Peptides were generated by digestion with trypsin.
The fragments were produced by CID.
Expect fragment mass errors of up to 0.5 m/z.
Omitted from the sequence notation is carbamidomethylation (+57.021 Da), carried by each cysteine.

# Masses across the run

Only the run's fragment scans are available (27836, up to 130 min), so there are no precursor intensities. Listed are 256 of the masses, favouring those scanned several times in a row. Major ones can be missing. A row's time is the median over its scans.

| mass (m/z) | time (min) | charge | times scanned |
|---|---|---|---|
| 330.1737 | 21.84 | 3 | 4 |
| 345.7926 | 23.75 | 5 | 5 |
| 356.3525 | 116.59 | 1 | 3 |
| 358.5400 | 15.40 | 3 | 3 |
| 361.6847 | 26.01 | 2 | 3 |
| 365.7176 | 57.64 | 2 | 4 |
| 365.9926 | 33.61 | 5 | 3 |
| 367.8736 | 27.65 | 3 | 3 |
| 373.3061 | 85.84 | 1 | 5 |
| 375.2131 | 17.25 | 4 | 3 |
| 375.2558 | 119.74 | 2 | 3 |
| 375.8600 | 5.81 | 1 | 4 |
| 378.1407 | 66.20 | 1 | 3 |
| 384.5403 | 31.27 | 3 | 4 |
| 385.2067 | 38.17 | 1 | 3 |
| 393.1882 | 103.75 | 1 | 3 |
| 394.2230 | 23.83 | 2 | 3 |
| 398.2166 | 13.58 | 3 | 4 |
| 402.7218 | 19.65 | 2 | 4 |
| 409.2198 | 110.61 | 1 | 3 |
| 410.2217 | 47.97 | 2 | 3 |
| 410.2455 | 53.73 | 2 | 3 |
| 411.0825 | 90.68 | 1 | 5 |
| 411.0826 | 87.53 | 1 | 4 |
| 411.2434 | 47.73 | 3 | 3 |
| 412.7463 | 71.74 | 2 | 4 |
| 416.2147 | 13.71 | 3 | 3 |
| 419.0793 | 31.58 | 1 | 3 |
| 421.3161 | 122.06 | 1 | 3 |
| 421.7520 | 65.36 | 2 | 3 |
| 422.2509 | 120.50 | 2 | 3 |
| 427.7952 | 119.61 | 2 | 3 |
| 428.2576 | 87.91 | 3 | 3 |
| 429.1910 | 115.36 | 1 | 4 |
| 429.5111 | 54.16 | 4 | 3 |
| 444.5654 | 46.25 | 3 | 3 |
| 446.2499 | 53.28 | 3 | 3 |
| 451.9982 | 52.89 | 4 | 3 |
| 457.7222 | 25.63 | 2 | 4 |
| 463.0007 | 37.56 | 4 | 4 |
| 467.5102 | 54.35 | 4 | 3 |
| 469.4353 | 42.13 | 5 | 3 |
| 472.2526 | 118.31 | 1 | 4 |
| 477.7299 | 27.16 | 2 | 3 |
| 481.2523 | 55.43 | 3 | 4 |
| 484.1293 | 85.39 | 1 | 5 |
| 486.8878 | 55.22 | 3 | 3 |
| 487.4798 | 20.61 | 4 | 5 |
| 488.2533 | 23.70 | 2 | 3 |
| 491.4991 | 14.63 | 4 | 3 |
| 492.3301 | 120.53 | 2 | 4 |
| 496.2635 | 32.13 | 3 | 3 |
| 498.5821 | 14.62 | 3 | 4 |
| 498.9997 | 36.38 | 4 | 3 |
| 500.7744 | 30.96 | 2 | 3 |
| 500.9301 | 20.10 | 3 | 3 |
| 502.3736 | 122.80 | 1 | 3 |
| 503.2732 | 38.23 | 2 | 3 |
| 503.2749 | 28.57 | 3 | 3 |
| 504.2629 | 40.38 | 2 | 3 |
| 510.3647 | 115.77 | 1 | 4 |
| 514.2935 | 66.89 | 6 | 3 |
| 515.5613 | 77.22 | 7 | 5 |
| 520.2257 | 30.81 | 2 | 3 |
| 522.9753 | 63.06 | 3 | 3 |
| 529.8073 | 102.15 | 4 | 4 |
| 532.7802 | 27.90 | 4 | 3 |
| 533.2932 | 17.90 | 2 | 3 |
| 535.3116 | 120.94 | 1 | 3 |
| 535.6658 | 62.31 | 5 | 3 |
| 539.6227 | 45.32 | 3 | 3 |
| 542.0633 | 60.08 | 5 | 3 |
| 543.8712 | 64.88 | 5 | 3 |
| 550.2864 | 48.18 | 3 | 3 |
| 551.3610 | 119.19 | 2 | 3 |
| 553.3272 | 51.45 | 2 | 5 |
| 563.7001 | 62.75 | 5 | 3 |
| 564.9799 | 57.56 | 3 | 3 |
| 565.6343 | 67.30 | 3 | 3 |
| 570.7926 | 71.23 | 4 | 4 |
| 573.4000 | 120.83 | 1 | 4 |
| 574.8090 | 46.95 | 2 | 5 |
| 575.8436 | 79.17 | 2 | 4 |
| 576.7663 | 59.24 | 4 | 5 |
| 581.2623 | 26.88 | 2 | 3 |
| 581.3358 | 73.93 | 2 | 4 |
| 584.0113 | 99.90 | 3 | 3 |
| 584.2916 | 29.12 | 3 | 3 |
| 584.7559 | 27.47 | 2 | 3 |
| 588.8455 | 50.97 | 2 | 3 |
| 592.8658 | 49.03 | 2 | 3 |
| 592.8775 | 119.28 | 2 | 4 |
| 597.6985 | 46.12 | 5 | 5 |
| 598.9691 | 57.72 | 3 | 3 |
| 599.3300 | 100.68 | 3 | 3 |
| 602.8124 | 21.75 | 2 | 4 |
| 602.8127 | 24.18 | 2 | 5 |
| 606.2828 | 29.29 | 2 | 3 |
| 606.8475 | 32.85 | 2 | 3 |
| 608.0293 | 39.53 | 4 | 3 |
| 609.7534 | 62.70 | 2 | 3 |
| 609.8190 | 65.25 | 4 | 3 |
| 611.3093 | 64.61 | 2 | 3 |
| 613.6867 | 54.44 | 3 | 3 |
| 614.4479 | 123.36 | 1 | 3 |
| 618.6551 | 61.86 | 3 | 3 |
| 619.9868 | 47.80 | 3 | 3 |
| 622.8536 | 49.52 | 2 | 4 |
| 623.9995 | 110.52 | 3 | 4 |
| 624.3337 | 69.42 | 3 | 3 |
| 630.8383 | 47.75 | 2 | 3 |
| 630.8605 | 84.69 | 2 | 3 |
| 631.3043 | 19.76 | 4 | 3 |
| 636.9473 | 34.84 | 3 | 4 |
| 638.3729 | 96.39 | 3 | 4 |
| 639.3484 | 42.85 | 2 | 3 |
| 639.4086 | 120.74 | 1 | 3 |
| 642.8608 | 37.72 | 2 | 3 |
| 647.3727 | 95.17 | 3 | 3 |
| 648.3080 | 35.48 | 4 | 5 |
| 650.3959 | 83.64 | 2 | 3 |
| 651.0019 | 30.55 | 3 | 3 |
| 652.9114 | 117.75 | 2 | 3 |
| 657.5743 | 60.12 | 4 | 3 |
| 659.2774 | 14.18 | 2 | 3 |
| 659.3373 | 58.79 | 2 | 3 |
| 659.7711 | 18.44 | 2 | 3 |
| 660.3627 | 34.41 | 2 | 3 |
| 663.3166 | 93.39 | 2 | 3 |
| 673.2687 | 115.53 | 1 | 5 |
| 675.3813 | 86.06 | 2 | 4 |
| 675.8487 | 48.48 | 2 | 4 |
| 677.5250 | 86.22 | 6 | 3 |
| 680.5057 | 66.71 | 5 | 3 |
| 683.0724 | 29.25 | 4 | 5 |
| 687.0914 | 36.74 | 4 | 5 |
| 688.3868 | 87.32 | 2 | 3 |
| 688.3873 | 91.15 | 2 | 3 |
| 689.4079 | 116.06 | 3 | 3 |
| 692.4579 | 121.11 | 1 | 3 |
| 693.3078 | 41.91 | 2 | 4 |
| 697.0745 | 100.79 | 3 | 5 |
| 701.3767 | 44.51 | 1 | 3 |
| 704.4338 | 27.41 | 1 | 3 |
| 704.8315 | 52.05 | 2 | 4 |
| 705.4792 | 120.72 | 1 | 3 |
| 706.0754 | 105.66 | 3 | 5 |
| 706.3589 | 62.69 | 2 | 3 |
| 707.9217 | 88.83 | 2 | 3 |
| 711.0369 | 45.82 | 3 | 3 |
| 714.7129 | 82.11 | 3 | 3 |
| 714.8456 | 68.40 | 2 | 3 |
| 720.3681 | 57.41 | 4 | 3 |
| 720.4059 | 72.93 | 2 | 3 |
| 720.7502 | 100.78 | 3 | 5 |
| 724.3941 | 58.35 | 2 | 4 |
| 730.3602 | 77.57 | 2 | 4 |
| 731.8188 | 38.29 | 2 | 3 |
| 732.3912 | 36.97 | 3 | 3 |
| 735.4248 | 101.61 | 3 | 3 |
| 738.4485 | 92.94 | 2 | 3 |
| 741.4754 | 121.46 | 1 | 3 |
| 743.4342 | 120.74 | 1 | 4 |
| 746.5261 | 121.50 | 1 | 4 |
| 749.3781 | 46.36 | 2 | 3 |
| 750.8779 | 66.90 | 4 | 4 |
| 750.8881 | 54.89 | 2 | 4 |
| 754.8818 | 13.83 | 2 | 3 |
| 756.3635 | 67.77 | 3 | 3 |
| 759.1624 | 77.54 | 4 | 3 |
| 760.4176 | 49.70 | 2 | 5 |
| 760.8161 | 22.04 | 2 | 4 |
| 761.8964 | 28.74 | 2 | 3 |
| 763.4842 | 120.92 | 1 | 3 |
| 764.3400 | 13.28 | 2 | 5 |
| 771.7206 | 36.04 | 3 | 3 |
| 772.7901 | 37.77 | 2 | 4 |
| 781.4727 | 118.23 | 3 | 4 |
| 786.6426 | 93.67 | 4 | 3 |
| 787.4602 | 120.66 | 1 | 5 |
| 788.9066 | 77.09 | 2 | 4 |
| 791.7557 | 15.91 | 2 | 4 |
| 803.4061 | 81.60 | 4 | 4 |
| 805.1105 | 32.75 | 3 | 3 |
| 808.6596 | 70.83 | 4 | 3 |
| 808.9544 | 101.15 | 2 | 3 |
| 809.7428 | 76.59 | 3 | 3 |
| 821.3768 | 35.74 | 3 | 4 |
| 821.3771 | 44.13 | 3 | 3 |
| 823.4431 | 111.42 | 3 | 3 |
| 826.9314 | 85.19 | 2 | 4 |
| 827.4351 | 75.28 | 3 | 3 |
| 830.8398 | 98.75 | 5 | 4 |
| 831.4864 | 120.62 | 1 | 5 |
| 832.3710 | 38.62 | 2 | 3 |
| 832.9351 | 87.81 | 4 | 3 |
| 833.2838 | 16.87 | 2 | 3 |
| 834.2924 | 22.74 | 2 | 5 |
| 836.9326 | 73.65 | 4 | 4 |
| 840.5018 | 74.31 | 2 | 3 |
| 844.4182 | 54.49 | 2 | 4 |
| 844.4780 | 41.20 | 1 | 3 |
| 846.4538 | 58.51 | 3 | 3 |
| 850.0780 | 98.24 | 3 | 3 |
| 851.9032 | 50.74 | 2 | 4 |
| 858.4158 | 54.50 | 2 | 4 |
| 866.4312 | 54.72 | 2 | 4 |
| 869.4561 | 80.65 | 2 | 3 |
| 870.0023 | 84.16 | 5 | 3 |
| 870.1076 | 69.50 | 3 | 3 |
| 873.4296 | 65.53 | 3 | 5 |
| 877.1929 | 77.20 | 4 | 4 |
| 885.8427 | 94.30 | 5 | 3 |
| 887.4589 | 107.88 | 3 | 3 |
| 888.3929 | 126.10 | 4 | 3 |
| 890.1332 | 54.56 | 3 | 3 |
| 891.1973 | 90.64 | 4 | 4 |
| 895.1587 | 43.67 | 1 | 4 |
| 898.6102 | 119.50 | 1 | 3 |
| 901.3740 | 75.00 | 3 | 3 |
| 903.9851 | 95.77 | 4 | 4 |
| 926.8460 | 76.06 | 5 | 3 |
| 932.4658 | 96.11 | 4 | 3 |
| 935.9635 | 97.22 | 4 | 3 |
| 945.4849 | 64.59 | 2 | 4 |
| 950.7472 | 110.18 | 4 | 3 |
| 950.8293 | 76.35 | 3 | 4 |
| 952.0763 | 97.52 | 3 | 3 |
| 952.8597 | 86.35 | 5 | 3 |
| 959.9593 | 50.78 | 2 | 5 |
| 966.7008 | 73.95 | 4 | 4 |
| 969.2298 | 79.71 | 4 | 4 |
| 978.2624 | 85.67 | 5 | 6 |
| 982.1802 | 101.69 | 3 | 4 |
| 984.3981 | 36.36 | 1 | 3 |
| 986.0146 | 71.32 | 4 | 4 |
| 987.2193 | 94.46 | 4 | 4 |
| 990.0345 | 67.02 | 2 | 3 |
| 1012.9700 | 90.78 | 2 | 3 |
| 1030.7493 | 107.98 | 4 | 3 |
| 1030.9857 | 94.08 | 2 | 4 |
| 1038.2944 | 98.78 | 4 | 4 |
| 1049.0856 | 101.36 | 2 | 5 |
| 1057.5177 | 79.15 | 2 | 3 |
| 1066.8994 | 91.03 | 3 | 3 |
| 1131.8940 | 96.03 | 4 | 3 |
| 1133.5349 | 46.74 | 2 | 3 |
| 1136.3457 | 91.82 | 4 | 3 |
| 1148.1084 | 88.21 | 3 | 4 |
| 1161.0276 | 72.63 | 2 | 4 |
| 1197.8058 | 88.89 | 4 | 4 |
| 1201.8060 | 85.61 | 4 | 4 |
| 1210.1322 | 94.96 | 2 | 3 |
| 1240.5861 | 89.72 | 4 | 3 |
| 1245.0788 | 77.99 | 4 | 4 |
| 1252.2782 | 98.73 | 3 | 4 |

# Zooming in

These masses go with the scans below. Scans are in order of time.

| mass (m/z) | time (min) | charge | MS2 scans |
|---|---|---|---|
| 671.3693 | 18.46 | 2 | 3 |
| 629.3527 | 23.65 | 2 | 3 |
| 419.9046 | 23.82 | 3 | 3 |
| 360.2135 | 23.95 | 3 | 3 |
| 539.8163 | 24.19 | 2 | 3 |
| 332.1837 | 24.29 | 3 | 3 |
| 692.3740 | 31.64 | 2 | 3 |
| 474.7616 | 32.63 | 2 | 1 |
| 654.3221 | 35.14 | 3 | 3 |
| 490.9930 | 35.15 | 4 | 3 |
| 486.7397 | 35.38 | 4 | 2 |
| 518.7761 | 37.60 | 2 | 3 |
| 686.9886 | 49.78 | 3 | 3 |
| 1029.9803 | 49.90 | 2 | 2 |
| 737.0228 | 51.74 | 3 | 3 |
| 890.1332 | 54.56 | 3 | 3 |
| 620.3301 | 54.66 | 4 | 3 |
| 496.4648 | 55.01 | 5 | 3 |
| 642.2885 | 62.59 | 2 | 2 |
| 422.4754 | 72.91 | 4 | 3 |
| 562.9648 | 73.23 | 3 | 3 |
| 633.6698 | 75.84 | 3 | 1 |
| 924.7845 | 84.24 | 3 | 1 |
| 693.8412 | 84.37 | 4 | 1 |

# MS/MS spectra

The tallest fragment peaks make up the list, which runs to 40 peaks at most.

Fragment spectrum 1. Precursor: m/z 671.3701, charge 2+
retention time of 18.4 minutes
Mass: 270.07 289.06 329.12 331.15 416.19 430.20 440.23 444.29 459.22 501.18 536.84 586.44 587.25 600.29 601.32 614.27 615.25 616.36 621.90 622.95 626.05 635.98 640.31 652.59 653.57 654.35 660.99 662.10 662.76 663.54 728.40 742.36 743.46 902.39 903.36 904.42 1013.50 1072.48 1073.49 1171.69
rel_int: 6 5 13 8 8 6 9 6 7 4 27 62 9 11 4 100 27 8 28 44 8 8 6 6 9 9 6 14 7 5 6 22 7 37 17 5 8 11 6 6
Interpreted peaks: 614.27 -> y6, 586.44 -> y10^2+, 902.39 -> y8, 536.84 -> y9^2+, 615.25 -> y6 iso1, 742.36 -> y7, 903.36 -> y8 iso1, 662.10 -> parent-18^2+, 329.12 -> y3, 1072.48 -> y9, 600.29 -> b5, 440.23 -> b4, 416.19 -> y4, 1013.50 -> b9, 635.98 -> y11^2+, 743.46 -> y7 iso1, 1073.49 -> y9 iso1, 728.40 -> b6, 270.07 -> b3, 1171.69 -> y10, 601.32 -> b5 iso1
Possible identities: {"AVVK(ac)CKPTSPGR": "secure"}

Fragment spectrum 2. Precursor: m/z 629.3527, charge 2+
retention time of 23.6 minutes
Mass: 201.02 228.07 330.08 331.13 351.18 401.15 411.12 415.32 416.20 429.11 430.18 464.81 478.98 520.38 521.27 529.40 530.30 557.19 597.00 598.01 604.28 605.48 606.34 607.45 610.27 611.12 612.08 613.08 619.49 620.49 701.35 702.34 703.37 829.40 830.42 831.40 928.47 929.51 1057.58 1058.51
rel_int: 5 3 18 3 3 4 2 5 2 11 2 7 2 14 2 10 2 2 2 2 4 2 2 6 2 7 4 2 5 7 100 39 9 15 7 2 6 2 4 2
Interpreted peaks: 701.35 -> y6, 702.34 -> y6 iso1, 330.08 -> b3, 829.40 -> y7, 520.38 -> y9-18^2+, 429.11 -> b4, 529.40 -> y9^2+, 830.42 -> y7 iso1, 464.81 -> y8^2+, 928.47 -> y8, 201.02 -> b2, 415.32 -> y7^2+, 401.15 -> a4, 1057.58 -> y9, 604.28 -> y5, 351.18 -> y6^2+, 228.07 -> y2-18, 929.51 -> y8 iso1, 1058.51 -> y9 iso1, 557.19 -> b5, 430.18 -> b4 iso1, 411.12 -> b4-18, 416.20 -> y3
Possible identities: {"TVEVKPGMK(ac)AR": "secure"}

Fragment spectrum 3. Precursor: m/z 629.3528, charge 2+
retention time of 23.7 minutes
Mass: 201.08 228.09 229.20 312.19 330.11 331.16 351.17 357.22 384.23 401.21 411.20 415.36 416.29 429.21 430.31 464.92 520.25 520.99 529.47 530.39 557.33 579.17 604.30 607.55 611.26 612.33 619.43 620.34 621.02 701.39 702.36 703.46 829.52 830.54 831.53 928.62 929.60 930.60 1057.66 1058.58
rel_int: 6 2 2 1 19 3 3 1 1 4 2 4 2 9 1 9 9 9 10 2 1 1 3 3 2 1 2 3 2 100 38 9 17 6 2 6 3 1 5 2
Same precursor as scan 2 and at about the same time. Recurring here: that scan's y6, y6^2+, y7, y7^2+, y8, y8^2+, y9 and y9^2+.
Interpreted peaks: 701.39 -> y6, 702.36 -> y6 iso1, 330.11 -> b3, 829.52 -> y7, 529.47 -> y9^2+, 429.21 -> b4, 520.25 -> y9-18^2+, 464.92 -> y8^2+, 201.08 -> b2, 830.54 -> y7 iso1, 928.62 -> y8, 1057.66 -> y9, 415.36 -> y7^2+, 401.21 -> a4, 604.30 -> y5, 929.60 -> y8 iso1, 351.17 -> y6^2+, 620.34 -> parent-18^2+, 1058.58 -> y9 iso1, 228.09 -> y2-18, 416.29 -> y3, 411.20 -> b4-18, 557.33 -> b5, 312.19 -> b3-18, 430.31 -> b4 iso1
Possible identities: {"TVEVKPGMK(ac)AR": "secure"}

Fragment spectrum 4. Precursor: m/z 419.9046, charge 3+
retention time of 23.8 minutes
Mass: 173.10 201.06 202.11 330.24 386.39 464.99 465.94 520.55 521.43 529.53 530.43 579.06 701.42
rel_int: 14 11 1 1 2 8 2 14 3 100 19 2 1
Same neutral mass as scan 3, in a different charge state and at about the same time. Recurring here: scan 3's b2, b3, y6, y8^2+ and y9^2+.
Interpreted peaks: 529.53 -> y9^2+, 173.10 -> a2, 520.55 -> y9-18^2+, 201.06 -> b2, 464.99 -> y8^2+, 701.42 -> y6, 330.24 -> b3
Possible identities: {"TVEVKPGMK(ac)AR": "probable", "TVEVK(ac)PGMKAR": "outside chance"}
These differ only in where the modification sits.

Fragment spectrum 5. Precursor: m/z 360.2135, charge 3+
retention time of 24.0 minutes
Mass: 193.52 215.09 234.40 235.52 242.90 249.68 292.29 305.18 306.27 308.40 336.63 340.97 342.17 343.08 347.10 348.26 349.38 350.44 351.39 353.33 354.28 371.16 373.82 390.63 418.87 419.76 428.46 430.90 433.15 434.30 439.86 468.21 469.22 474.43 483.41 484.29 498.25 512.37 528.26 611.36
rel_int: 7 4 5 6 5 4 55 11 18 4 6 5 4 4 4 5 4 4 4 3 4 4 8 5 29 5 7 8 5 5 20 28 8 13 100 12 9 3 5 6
Interpreted peaks: 483.41 -> y8^2+, 418.87 -> y7^2+, 468.21 -> y4, 306.27 -> b5^2+, 474.43 -> y8-18^2+, 305.18 -> y3, 498.25 -> b4, 469.22 -> y4 iso1, 611.36 -> b5, 215.09 -> a2
Possible identities: {"IERVIYTGK": "secure"}

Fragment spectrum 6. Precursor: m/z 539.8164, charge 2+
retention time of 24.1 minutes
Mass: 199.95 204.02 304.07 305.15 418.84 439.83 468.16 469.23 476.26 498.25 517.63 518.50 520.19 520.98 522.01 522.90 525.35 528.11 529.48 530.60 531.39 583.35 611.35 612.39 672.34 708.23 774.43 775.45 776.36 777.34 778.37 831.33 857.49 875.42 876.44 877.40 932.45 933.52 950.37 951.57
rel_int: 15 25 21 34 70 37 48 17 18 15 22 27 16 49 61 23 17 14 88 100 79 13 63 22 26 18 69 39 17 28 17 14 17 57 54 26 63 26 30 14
Same neutral mass as scan 5, in a different charge state and at about the same time. The peaks in common include that scan's b4, b5, y3, y4 and y7^2+.
Interpreted peaks: 530.60 -> parent-18^2+, 418.84 -> y7^2+, 774.43 -> b6, 932.45 -> b8, 611.35 -> b5, 875.42 -> b7, 468.16 -> y4, 775.45 -> b6 iso1, 305.15 -> y3, 933.52 -> b8 iso1, 204.02 -> y2, 612.39 -> b5 iso1, 857.49 -> b7-18, 469.23 -> y4 iso1, 498.25 -> b4, 583.35 -> a5
Possible identities: {"IERVIYTGK": "secure"}

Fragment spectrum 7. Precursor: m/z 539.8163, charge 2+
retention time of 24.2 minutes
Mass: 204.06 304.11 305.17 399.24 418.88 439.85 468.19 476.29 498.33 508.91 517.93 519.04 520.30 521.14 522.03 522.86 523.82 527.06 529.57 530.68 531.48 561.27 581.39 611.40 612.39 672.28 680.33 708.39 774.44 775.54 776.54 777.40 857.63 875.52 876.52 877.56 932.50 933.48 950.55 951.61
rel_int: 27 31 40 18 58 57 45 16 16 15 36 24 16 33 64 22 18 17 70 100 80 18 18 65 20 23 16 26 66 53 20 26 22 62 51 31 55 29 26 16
The same precursor as scan 6 and at about the same time. Shared peaks include that scan's b5, b6, b7, b8, y2, y3, y4 and y7^2+.
Interpreted peaks: 530.68 -> parent-18^2+, 774.44 -> b6, 611.40 -> b5, 875.52 -> b7, 418.88 -> y7^2+, 932.50 -> b8, 468.19 -> y4, 305.17 -> y3, 933.48 -> b8 iso1, 204.06 -> y2, 612.39 -> b5 iso1, 399.24 -> b3, 581.39 -> y5, 498.33 -> b4, 680.33 -> y6
Possible identities: {"IERVIYTGK": "secure"}

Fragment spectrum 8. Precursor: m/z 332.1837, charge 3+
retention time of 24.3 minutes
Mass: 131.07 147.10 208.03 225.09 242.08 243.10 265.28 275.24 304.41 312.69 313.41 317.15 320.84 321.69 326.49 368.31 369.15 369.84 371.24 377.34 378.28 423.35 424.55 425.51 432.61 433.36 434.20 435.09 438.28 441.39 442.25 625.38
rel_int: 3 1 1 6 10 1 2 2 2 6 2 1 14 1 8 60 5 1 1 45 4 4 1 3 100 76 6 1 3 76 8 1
Interpreted peaks: 441.39 -> y6^2+, 368.31 -> y5-18^2+, 377.34 -> y5^2+, 242.08 -> b2, 326.49 -> parent-18^3+, 312.69 -> y4^2+, 225.09 -> b2-17, 438.28 -> y3, 275.24 -> y2
Possible identities: {"LQEWYKK": "secure"}

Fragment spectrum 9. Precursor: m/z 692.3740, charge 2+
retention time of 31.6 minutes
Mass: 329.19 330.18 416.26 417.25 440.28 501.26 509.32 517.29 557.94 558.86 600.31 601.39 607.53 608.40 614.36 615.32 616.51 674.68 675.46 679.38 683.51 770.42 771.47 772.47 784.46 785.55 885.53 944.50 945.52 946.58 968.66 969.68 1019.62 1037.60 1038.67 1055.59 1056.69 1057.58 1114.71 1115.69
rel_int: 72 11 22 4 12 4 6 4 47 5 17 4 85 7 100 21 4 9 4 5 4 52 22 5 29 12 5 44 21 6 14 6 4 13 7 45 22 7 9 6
Against scan 1, the neutral mass is about 42.01 Da heavier. Recurring here: that scan's b4, b5, y3, y4 and y6. Moved by the same mass: scan 1's b6 to 770.42, b9 to 1055.59, y7 to 784.46, y8 to 944.50, y9 to 1114.71.
Interpreted peaks: 614.36 -> y6, 607.53 -> y10^2+, 329.19 -> y3, 770.42 -> b6, 557.94 -> y9^2+, 1055.59 -> b9, 944.50 -> y8, 784.46 -> y7, 1056.69 -> b9 iso1, 771.47 -> b6 iso1, 416.26 -> y4, 945.52 -> y8 iso1, 615.32 -> y6 iso1, 600.31 -> b5, 968.66 -> b8, 1037.60 -> b9-18, 440.28 -> b4, 785.55 -> y7 iso1, 1114.71 -> y9, 969.68 -> b8 iso1, 1115.69 -> y9 iso1, 517.29 -> y5, 683.51 -> parent-18^2+, 601.39 -> b5 iso1, 417.25 -> y4 iso1
Possible identities: {"AVVK(ac)CK(ac)PTSPGR": "secure"}

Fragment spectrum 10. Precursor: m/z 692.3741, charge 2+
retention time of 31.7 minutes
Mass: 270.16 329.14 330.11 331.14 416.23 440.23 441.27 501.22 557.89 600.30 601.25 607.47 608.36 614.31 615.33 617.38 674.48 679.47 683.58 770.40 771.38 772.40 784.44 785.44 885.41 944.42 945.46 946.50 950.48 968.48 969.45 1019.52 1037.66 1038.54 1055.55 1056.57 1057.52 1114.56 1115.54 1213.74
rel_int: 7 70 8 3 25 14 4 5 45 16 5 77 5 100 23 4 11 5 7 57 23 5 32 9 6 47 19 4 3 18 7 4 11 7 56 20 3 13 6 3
The same precursor as scan 9 and at about the same time. Shared peaks include scan 9's y3, y4, y6, y7, y8, y9, y9^2+ and y10^2+.
Interpreted peaks: 614.31 -> y6, 607.47 -> y10^2+, 329.14 -> y3, 770.40 -> b6, 1055.55 -> b9, 944.42 -> y8, 557.89 -> y9^2+, 784.44 -> y7, 416.23 -> y4, 615.33 -> y6 iso1, 771.38 -> b6 iso1, 1056.57 -> b9 iso1, 945.46 -> y8 iso1, 968.48 -> b8, 600.30 -> b5, 440.23 -> b4, 1114.56 -> y9, 1037.66 -> b9-18, 785.44 -> y7 iso1, 969.45 -> b8 iso1, 683.58 -> parent-18^2+, 270.16 -> b3, 1115.54 -> y9 iso1, 601.25 -> b5 iso1, 441.27 -> b4 iso1, 1213.74 -> y10, 950.48 -> b8-18
Possible identities: {"AVVK(ac)CK(ac)PTSPGR": "secure"}

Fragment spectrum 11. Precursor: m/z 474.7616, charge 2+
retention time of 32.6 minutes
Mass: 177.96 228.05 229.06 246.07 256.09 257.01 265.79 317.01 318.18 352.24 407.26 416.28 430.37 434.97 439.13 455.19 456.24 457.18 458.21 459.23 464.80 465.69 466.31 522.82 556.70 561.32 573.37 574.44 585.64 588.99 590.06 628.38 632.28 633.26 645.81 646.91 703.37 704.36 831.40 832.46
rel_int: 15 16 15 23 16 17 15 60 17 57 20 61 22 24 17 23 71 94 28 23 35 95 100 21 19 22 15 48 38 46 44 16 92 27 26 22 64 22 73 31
Interpreted peaks: 465.69 -> parent-18^2+, 632.28 -> y6, 831.40 -> b8, 703.37 -> b7, 416.28 -> b8^2+, 317.01 -> y3 or b3, 352.24 -> b7^2+, 832.46 -> b8 iso1, 633.26 -> y6 iso1, 246.07 -> y2, 704.36 -> b7 iso1, 561.32 -> b5, 228.05 -> y2-18
Possible identities: {"KSTPFAAQV": "secure"}

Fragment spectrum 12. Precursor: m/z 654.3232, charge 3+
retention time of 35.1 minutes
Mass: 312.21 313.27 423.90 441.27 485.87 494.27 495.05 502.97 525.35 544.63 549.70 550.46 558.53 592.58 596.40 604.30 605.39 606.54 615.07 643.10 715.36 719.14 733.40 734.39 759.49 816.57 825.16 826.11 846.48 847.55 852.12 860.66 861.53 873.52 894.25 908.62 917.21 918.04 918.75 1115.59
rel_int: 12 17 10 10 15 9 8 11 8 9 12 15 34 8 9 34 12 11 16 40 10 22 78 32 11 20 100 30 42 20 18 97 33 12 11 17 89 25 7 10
Interpreted peaks: 825.16 -> y13^2+, 860.66 -> y14^2+, 917.21 -> y15^2+, 733.40 -> y5, 846.48 -> y6, 604.30 -> y4, 558.53 -> b10^2+, 734.39 -> y5 iso1, 719.14 -> y11^2+, 816.57 -> b14-18^2+ or y13-17^2+, 847.55 -> y6 iso1, 313.27 -> b3, 615.07 -> b11^2+, 550.46 -> y13^3+, 605.39 -> y4 iso1, 312.21 -> y2, 873.52 -> b8, 759.49 -> b7, 894.25 -> b15^2+, 715.36 -> y5-18, 1115.59 -> b10, 423.90 -> y6^2+, 441.27 -> y3, 596.40 -> b6, 494.27 -> b9^2+, 525.35 -> b5
Possible identities: {"KLAPDAYNNQIEYEHR": "secure"}

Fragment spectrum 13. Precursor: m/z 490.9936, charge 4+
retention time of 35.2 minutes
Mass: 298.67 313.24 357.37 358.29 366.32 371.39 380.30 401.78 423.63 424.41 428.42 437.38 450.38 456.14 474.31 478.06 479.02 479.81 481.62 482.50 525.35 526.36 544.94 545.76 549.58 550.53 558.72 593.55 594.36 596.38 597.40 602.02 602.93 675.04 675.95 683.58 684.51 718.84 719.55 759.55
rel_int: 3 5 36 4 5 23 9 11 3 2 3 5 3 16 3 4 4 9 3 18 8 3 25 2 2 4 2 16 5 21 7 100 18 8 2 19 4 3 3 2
Same neutral mass as scan 12, at another charge and at about the same time. Recurring here: scan 12's b3, b5, b6, b7 and y11^2+.
Interpreted peaks: 602.02 -> y9^2+, 544.94 -> y8^2+, 596.38 -> b6, 683.58 -> y10^2+, 456.14 -> y10^3+, 401.78 -> y9^3+, 380.30 -> b7^2+, 479.81 -> y11^3+, 525.35 -> b5, 597.40 -> b6 iso1, 313.24 -> b3, 437.38 -> b8^2+, 718.84 -> y11^2+, 526.36 -> b5 iso1, 759.55 -> b7
Possible identities: {"KLAPDAYNNQIEYEHR": "probable"}

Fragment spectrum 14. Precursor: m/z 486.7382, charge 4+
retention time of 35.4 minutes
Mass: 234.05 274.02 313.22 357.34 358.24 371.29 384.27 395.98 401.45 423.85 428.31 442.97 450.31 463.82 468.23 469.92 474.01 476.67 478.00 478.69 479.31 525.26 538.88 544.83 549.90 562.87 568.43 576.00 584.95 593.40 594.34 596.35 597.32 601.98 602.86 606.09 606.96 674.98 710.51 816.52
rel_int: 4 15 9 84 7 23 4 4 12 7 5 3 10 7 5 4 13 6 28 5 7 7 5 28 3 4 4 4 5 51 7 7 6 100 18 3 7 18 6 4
Interpreted peaks: 593.40 -> y9^2+, 544.83 -> y8^2+ or y13^3+, 674.98 -> y10^2+, 474.01 -> y11^3+, 450.31 -> y10^3+, 313.22 -> b3, 525.26 -> b5, 596.35 -> b6, 710.51 -> y11^2+, 816.52 -> y13^2+, 549.90 -> b10^2+
Possible identities: {"KLAPDAYN(-nh3)NQIEYEHR": "uncertain", "KLAPDAYNNQ(-nh3)IEYEHR": "outside chance", "KLAPDAYNN(-nh3)QIEYEHR": "outside chance"}
These differ only in where the modification sits.

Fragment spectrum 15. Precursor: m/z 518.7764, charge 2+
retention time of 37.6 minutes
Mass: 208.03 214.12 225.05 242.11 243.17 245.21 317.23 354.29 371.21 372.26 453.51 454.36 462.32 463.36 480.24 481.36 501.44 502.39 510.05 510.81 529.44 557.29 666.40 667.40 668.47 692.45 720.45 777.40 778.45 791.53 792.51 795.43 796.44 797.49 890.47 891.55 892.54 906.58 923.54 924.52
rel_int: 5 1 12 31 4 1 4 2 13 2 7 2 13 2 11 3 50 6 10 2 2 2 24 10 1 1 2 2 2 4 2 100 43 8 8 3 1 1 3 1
Relative to scan 8, this peptide measures about 42.01 Da heavier. The peaks in common include scan 8's b2. Shifted by that mass: that scan's y2 to 317.23, y3 to 480.24.
Interpreted peaks: 795.43 -> y5, 796.44 -> y5 iso1, 242.11 -> b2, 666.40 -> y4, 371.21 -> b3, 462.32 -> y3-18 or y6^2+, 225.05 -> b2-17, 480.24 -> y3, 667.40 -> y4 iso1, 510.05 -> parent-18^2+, 890.47 -> b6, 317.23 -> y2, 481.36 -> y3 iso1, 923.54 -> y6, 891.55 -> b6 iso1, 372.26 -> b3 iso1, 557.29 -> b4, 777.40 -> y5-18, 924.52 -> y6 iso1
Possible identities: {"LQEWYK(ac)K": "secure"}

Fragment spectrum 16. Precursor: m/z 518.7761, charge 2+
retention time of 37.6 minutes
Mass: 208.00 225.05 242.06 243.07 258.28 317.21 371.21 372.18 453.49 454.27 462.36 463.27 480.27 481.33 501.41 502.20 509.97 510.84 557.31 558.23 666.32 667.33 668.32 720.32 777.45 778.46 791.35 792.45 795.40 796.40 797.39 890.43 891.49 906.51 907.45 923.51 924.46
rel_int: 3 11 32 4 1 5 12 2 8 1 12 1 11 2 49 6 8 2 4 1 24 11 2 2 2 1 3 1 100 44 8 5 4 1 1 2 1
Same precursor as scan 15 and at about the same time. The peaks in common include scan 15's b3, b4, b6, y2, y3, y4, y5 and y6.
Interpreted peaks: 795.40 -> y5, 796.40 -> y5 iso1, 242.06 -> b2, 666.32 -> y4, 371.21 -> b3, 462.36 -> y6^2+ or y3-18, 667.33 -> y4 iso1, 225.05 -> b2-17, 480.27 -> y3, 453.49 -> y6-18^2+, 509.97 -> parent-18^2+, 890.43 -> b6, 317.21 -> y2, 557.31 -> b4, 372.18 -> b3 iso1, 481.33 -> y3 iso1, 777.45 -> y5-18, 923.51 -> y6, 720.32 -> b5, 558.23 -> b4 iso1, 924.46 -> y6 iso1
Possible identities: {"LQEWYK(ac)K": "secure"}

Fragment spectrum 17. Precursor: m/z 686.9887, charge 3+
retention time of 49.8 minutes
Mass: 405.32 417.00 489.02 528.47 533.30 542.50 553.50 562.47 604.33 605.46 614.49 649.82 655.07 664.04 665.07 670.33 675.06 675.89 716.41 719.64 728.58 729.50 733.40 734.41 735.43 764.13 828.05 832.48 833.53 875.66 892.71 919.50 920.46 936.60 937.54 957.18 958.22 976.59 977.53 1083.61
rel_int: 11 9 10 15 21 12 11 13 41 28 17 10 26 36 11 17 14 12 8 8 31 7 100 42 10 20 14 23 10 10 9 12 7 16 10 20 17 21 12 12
Interpreted peaks: 733.40 -> y6, 734.41 -> y6 iso1, 604.33 -> y5, 664.04 -> b12^2+, 728.58 -> b13^2+, 655.07 -> b12-18^2+, 832.48 -> y7, 533.30 -> y4, 976.59 -> y9, 764.13 -> b14^2+, 957.18 -> b17^2+, 614.49 -> b11^2+, 936.60 -> b8, 828.05 -> b15^2+, 542.50 -> b9^2+, 919.50 -> y8, 1083.61 -> b9, 977.53 -> y9 iso1, 405.32 -> y3, 553.50 -> y10-18^2+, 937.54 -> b8 iso1, 489.02 -> y9^2+, 833.53 -> y7 iso1, 892.71 -> b16^2+, 417.00 -> y7^2+, 716.41 -> y6-17, 920.46 -> y8 iso1
Possible identities: {"YKVSDVDEFGSVEAQEEK": "secure"}

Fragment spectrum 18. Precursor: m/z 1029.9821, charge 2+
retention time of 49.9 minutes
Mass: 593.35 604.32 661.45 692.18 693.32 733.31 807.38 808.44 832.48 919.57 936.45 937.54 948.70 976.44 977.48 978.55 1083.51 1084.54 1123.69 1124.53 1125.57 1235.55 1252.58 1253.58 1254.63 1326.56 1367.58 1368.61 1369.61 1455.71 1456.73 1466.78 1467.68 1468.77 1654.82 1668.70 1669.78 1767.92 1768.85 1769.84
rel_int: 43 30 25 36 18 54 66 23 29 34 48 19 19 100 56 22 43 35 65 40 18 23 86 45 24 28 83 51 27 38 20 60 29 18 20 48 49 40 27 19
Same neutral mass as scan 17, at another charge and at about the same time. Shared peaks include scan 17's b8, b9, y5, y6, y7, y8 and y9.
Interpreted peaks: 976.44 -> y9, 1252.58 -> y11, 1367.58 -> y12, 807.38 -> b7, 1123.69 -> y10, 1466.78 -> y13, 977.48 -> y9 iso1, 733.31 -> y6, 1368.61 -> y12 iso1, 1669.78 -> y15 iso1, 1668.70 -> y15, 936.45 -> b8, 1253.58 -> y11 iso1, 1083.51 -> b9, 593.35 -> b5, 1767.92 -> y16, 1124.53 -> y10 iso1, 1455.71 -> b13, 1084.54 -> b9 iso1, 919.57 -> y8, 604.32 -> y5, 1467.68 -> y13 iso1, 832.48 -> y7, 1326.56 -> b12, 1768.85 -> y16 iso1, 808.44 -> b7 iso1, 1235.55 -> y11-17, 1456.73 -> b13 iso1, 1654.82 -> b15, 937.54 -> b8 iso1, 948.70 -> y17^2+
Possible identities: {"YKVSDVDEFGSVEAQEEK": "secure"}

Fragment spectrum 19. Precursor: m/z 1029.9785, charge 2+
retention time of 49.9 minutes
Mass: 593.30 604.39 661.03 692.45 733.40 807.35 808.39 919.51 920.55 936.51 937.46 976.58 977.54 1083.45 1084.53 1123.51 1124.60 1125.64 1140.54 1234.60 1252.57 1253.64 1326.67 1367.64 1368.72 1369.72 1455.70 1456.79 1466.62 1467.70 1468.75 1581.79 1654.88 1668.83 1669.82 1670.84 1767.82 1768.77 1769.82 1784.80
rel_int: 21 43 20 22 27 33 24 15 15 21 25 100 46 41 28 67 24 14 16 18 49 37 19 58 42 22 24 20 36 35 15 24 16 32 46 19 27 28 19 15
Same neutral mass as scan 17, in a different charge state and at about the same time. The peaks in common include scan 17's b8, b9, y5, y6 and y9.
Interpreted peaks: 976.58 -> y9, 1123.51 -> y10, 1367.64 -> y12, 1252.57 -> y11, 977.54 -> y9 iso1, 604.39 -> y5, 1368.72 -> y12 iso1, 1083.45 -> b9, 1253.64 -> y11 iso1, 1466.62 -> y13, 1467.70 -> y13 iso1, 807.35 -> b7, 1668.83 -> y15, 1768.77 -> y16 iso1, 1084.53 -> b9 iso1, 1767.82 -> y16, 733.40 -> y6, 1124.60 -> y10 iso1, 1455.70 -> b13, 1581.79 -> y14, 692.45 -> b6, 936.51 -> b8, 593.30 -> b5, 1456.79 -> b13 iso1, 1326.67 -> b12, 1234.60 -> y11-18, 1654.88 -> b15, 1140.54 -> b10, 919.51 -> y8 or b8-17
Possible identities: {"YKVSDVDEFGSVEAQEEK": "secure"}

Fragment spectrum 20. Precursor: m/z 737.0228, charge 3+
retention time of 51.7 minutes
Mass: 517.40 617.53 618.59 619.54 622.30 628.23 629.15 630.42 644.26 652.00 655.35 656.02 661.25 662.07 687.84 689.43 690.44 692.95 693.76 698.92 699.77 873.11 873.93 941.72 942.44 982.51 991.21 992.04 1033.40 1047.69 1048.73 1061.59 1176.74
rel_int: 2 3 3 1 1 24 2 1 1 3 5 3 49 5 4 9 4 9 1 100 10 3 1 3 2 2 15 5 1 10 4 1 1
Interpreted peaks: 698.92 -> b18^3+, 661.25 -> b17^3+, 628.23 -> b16^3+, 991.21 -> b17^2+, 1047.69 -> b18^2+, 689.43 -> y6-17, 690.44 -> y6-17 iso1, 687.84 -> b12^2+, 941.72 -> b16^2+, 873.11 -> b15^2+
Possible identities: {"EDNREFGGKPEDEQLHVLP": "probable"}

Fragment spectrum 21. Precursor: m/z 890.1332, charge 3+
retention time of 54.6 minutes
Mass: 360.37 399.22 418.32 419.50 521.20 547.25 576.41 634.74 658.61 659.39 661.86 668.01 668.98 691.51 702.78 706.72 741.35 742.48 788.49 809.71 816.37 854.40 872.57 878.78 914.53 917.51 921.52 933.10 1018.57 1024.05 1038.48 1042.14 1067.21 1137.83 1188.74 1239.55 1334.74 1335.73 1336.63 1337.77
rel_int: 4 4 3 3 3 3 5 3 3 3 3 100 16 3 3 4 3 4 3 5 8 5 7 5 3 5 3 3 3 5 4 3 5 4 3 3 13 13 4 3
Interpreted peaks: nothing assigned
Possible identities: unidentified

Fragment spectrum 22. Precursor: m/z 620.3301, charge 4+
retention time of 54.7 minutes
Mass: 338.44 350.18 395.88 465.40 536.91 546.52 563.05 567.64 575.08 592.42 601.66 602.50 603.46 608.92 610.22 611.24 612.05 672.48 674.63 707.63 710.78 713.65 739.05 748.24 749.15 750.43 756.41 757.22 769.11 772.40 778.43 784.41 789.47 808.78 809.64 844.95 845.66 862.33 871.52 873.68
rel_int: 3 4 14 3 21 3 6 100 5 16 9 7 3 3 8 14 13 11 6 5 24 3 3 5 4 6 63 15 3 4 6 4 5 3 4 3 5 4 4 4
Interpreted peaks: 756.41 -> b6, 710.78 -> y18^3+, 536.91 -> y14^3+, 757.22 -> b6 iso1, 395.88 -> y7^2+, 610.22 -> y11^2+ or b5-18, 871.52 -> b7, 350.18 -> b3, 844.95 -> b14^2+, 546.52 -> y10^2+, 465.40 -> b4
Possible identities: {"IVHDYKDIFKQATEDRLTSAK": "secure"}

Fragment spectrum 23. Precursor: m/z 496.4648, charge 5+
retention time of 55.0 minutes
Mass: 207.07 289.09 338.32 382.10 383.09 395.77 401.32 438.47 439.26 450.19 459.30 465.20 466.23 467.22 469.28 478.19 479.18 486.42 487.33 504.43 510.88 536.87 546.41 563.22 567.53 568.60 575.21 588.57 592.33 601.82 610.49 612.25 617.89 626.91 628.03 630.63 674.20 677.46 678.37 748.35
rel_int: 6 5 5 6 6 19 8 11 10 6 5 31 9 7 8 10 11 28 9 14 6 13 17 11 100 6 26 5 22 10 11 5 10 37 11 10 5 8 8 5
The same neutral mass as scan 22, in a different charge state and at about the same time. Recurring here: that scan's b4, y7^2+, y10^2+ and y14^3+.
Interpreted peaks: 465.20 -> b4, 575.21 -> y15^3+, 395.77 -> y7^2+, 546.41 -> y10^2+, 536.87 -> y14^3+, 610.49 -> y11^2+, 630.63 -> b10^2+, 617.89 -> y16^3+, 466.23 -> b4 iso1, 510.88 -> y9^2+, 450.19 -> y12^3+, 338.32 -> y6^2+
Possible identities: {"IVHDYKDIFKQATEDRLTSAK": "secure"}

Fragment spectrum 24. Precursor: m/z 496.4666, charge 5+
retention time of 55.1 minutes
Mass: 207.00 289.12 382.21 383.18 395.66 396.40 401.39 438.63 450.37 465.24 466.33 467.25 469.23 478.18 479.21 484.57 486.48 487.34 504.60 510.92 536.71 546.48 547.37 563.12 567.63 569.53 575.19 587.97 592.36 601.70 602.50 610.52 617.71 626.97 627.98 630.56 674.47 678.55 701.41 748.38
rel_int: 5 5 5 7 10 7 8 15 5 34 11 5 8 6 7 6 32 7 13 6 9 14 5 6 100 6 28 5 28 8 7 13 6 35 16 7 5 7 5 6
Same neutral mass as scan 22, in a different charge state and at about the same time. Shared peaks include that scan's b4, y7^2+, y10^2+ and y14^3+.
Interpreted peaks: 465.24 -> b4, 575.19 -> y15^3+, 546.48 -> y10^2+, 610.52 -> y11^2+, 466.33 -> b4 iso1, 395.66 -> y7^2+, 536.71 -> y14^3+, 630.56 -> b10^2+, 674.47 -> y12^2+
Possible identities: {"IVHDYKDIFKQATEDRLTSAK": "secure"}

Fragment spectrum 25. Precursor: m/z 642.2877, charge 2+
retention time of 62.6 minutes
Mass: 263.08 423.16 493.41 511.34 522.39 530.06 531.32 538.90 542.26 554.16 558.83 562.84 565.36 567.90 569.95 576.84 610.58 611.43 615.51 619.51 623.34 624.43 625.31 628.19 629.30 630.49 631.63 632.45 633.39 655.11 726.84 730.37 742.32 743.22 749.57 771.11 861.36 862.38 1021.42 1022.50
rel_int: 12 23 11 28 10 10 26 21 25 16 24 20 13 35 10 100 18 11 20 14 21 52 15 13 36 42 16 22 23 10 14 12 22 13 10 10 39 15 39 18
Interpreted peaks: 576.84 -> b9^2+, 861.36 -> b7, 1021.42 -> b8, 629.30 -> b5, 511.34 -> b8^2+, 542.26 -> b4, 633.39 -> parent-18^2+, 423.16 -> y3, 742.32 -> y6, 1022.50 -> b8 iso1, 554.16 -> y4, 862.38 -> b7 iso1, 743.22 -> y6 iso1, 263.08 -> y2, 730.37 -> b6, 655.11 -> y5
Possible identities: {"RAQWSTMCML": "secure"}

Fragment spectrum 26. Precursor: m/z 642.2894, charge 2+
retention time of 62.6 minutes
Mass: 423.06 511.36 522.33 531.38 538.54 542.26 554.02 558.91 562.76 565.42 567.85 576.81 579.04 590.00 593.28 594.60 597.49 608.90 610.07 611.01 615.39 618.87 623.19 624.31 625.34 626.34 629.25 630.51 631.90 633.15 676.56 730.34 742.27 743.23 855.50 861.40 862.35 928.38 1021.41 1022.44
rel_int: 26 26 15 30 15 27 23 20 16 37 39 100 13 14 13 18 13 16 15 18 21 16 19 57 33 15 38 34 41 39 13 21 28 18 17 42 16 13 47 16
Same precursor as scan 25 and at about the same time. Shared peaks include that scan's b5, b6, b7, b8, b8^2+, b9^2+, y3 and y6.
Interpreted peaks: 576.81 -> b9^2+, 1021.41 -> b8, 861.40 -> b7, 629.25 -> b5, 742.27 -> y6, 542.26 -> b4, 423.06 -> y3, 511.36 -> b8^2+, 730.34 -> b6, 862.35 -> b7 iso1, 1022.44 -> b8 iso1, 928.38 -> y7
Possible identities: {"RAQWSTMCML": "secure"}

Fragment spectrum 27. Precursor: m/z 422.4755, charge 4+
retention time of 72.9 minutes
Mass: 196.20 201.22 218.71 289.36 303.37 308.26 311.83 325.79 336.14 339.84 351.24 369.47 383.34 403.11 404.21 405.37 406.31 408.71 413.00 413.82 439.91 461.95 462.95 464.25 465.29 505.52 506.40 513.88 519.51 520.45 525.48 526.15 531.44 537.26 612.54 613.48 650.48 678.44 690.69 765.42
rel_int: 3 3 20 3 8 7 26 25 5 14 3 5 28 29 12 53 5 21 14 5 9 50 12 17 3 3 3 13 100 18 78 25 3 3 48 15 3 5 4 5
Interpreted peaks: 519.51 -> y8^2+, 525.48 -> y13^3+, 405.37 -> y6^2+, 461.95 -> y7^2+, 612.54 -> y9^2+, 383.34 -> b7^2+, 325.79 -> b6^2+, 408.71 -> y9^3+, 464.25 -> b5, 339.84 -> y5^2+, 439.91 -> b8^2+, 308.26 -> b3, 678.44 -> y5, 765.42 -> b7, 690.69 -> y11^2+, 465.29 -> b5 iso1, 505.52 -> b9^2+, 531.44 -> y4, 650.48 -> b6
Possible identities: {"LGHGVWDLMFERVK": "secure"}

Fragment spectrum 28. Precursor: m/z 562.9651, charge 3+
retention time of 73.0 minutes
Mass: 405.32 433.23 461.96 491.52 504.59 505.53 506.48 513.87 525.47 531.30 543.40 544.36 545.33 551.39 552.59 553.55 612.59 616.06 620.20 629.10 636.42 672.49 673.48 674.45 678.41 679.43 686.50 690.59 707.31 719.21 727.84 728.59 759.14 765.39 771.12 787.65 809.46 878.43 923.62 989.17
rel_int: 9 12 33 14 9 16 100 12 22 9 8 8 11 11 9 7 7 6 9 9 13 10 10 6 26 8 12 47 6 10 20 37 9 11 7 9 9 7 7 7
Same neutral mass as scan 27, at another charge and at about the same time. Shared peaks include that scan's b9^2+, y4, y5, y6^2+, y7^2+, y9^2+, y11^2+ and y13^3+.
Interpreted peaks: 506.48 -> y12^3+, 690.59 -> y11^2+, 461.96 -> y7^2+, 678.41 -> y5, 525.47 -> y13^3+, 505.53 -> b9^2+, 765.39 -> b7, 531.30 -> y4, 787.65 -> y13^2+, 809.46 -> y6, 759.14 -> y12^2+, 405.32 -> y6^2+, 679.43 -> y5 iso1, 612.59 -> y9^2+, 771.12 -> b13^2+, 878.43 -> b8
Possible identities: {"LGHGVWDLMFERVK": "secure"}

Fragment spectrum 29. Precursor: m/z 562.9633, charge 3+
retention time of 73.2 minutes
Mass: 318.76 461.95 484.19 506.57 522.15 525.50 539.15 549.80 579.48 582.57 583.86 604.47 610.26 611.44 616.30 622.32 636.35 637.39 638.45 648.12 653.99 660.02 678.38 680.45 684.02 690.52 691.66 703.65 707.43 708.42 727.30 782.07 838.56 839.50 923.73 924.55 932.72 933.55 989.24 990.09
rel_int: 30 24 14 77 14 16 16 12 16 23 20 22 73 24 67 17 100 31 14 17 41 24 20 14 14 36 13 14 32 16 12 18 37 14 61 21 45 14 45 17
The same neutral mass as scan 27, at another charge and at about the same time. The peaks in common include scan 27's y5, y7^2+, y11^2+ and y13^3+.
Interpreted peaks: 506.57 -> y12^3+, 690.52 -> y11^2+, 461.95 -> y7^2+, 678.38 -> y5, 622.32 -> a6, 525.50 -> y13^3+
Possible identities: {"LGHGVWDLMFERVK": "uncertain"}

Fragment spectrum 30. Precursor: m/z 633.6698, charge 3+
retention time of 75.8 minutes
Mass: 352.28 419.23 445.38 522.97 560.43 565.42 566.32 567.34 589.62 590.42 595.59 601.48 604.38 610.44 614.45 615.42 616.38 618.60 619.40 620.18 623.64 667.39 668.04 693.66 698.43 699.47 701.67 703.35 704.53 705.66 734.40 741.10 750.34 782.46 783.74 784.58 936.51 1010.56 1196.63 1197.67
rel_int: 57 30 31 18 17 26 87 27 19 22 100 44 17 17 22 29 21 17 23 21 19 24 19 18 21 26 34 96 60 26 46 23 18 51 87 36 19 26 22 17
Interpreted peaks: 595.59 -> b14^3+, 703.35 -> y5, 566.32 -> y4, 352.28 -> y5^2+, 782.46 -> b6, 445.38 -> y7^2+, 419.23 -> y3 or b3, 567.34 -> y4 iso1, 1010.56 -> b8, 667.39 -> b11^2+, 741.10 -> y12^2+ or b12^2+, 619.40 -> b5, 1196.63 -> b10, 1197.67 -> b10 iso1
Possible identities: {"RVYISYLDSVHFFRP": "secure"}

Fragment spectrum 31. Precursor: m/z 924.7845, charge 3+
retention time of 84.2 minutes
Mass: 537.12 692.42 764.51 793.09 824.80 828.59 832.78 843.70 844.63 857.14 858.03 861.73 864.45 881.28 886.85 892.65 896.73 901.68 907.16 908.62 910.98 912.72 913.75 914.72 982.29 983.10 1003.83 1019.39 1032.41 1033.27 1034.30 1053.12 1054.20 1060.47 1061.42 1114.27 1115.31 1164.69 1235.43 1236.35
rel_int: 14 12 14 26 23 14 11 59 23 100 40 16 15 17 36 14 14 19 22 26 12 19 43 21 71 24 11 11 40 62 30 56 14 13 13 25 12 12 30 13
Interpreted peaks: 857.14 -> y16^2+, 982.29 -> y18^2+, 843.70 -> y23^3+, 913.75 -> y17^2+, 1032.41 -> y19^2+, 886.85 -> y24^3+, 1235.43 -> b23^2+, 793.09 -> y14^2+, 1114.27 -> y20^2+, 764.51 -> y13^2+, 828.59 -> y15^2+, 1060.47 -> b9
Possible identities: {"DEGPFYTHLGAGPNVAAIREIMEER": "probable"}

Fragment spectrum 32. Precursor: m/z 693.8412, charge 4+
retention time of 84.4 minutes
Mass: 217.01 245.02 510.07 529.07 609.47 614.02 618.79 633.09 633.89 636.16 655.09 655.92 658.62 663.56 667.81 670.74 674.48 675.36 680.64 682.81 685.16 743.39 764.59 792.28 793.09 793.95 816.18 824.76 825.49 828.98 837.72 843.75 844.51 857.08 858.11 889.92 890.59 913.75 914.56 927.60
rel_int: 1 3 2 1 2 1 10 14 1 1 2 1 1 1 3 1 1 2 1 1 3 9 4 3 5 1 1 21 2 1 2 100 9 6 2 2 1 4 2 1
The same neutral mass as scan 31, at another charge and at about the same time. Shared peaks include scan 31's y13^2+, y14^2+, y16^2+, y17^2+ and y23^3+.
Interpreted peaks: 843.75 -> y23^3+, 824.76 -> y22^3+, 743.39 -> y20^3+, 857.08 -> y16^2+, 793.09 -> y14^2+, 913.75 -> y17^2+, 764.59 -> y13^2+, 245.02 -> b2, 510.07 -> y13^3+
Possible identities: {"DEGPFYTHLGAGPNVAAIREIMEER": "secure"}

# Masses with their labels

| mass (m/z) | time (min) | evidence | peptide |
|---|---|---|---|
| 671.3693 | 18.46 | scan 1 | AVVK(ac)CKPTSPGR |
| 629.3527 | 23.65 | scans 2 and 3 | TVEVKPGMK(ac)AR |
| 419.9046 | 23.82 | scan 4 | TVEVKPGMK(ac)AR (site uncertain) |
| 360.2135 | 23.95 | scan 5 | IERVIYTGK |
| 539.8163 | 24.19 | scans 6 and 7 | IERVIYTGK |
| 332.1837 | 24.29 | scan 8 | LQEWYKK |
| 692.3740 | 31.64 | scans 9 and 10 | AVVK(ac)CK(ac)PTSPGR |
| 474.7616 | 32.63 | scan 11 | KSTPFAAQV |
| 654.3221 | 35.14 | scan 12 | KLAPDAYNNQIEYEHR |
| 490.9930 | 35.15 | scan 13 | KLAPDAYNNQIEYEHR |
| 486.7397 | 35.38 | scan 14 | KLAPDAYN(-nh3)NQIEYEHR (only a guess) |
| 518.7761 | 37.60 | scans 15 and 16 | LQEWYK(ac)K |
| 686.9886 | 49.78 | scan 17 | YKVSDVDEFGSVEAQEEK |
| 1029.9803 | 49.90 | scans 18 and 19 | YKVSDVDEFGSVEAQEEK |
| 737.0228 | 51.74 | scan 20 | EDNREFGGKPEDEQLHVLP |
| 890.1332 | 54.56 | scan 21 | unknown |
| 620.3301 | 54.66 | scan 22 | IVHDYKDIFKQATEDRLTSAK |
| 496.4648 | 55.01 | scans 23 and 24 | IVHDYKDIFKQATEDRLTSAK |
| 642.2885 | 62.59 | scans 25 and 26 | RAQWSTMCML |
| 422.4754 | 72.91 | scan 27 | LGHGVWDLMFERVK |
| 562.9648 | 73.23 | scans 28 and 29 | LGHGVWDLMFERVK |
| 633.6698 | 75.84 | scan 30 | RVYISYLDSVHFFRP |
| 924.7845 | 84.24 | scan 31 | DEGPFYTHLGAGPNVAAIREIMEER |
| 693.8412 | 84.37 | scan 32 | DEGPFYTHLGAGPNVAAIREIMEER |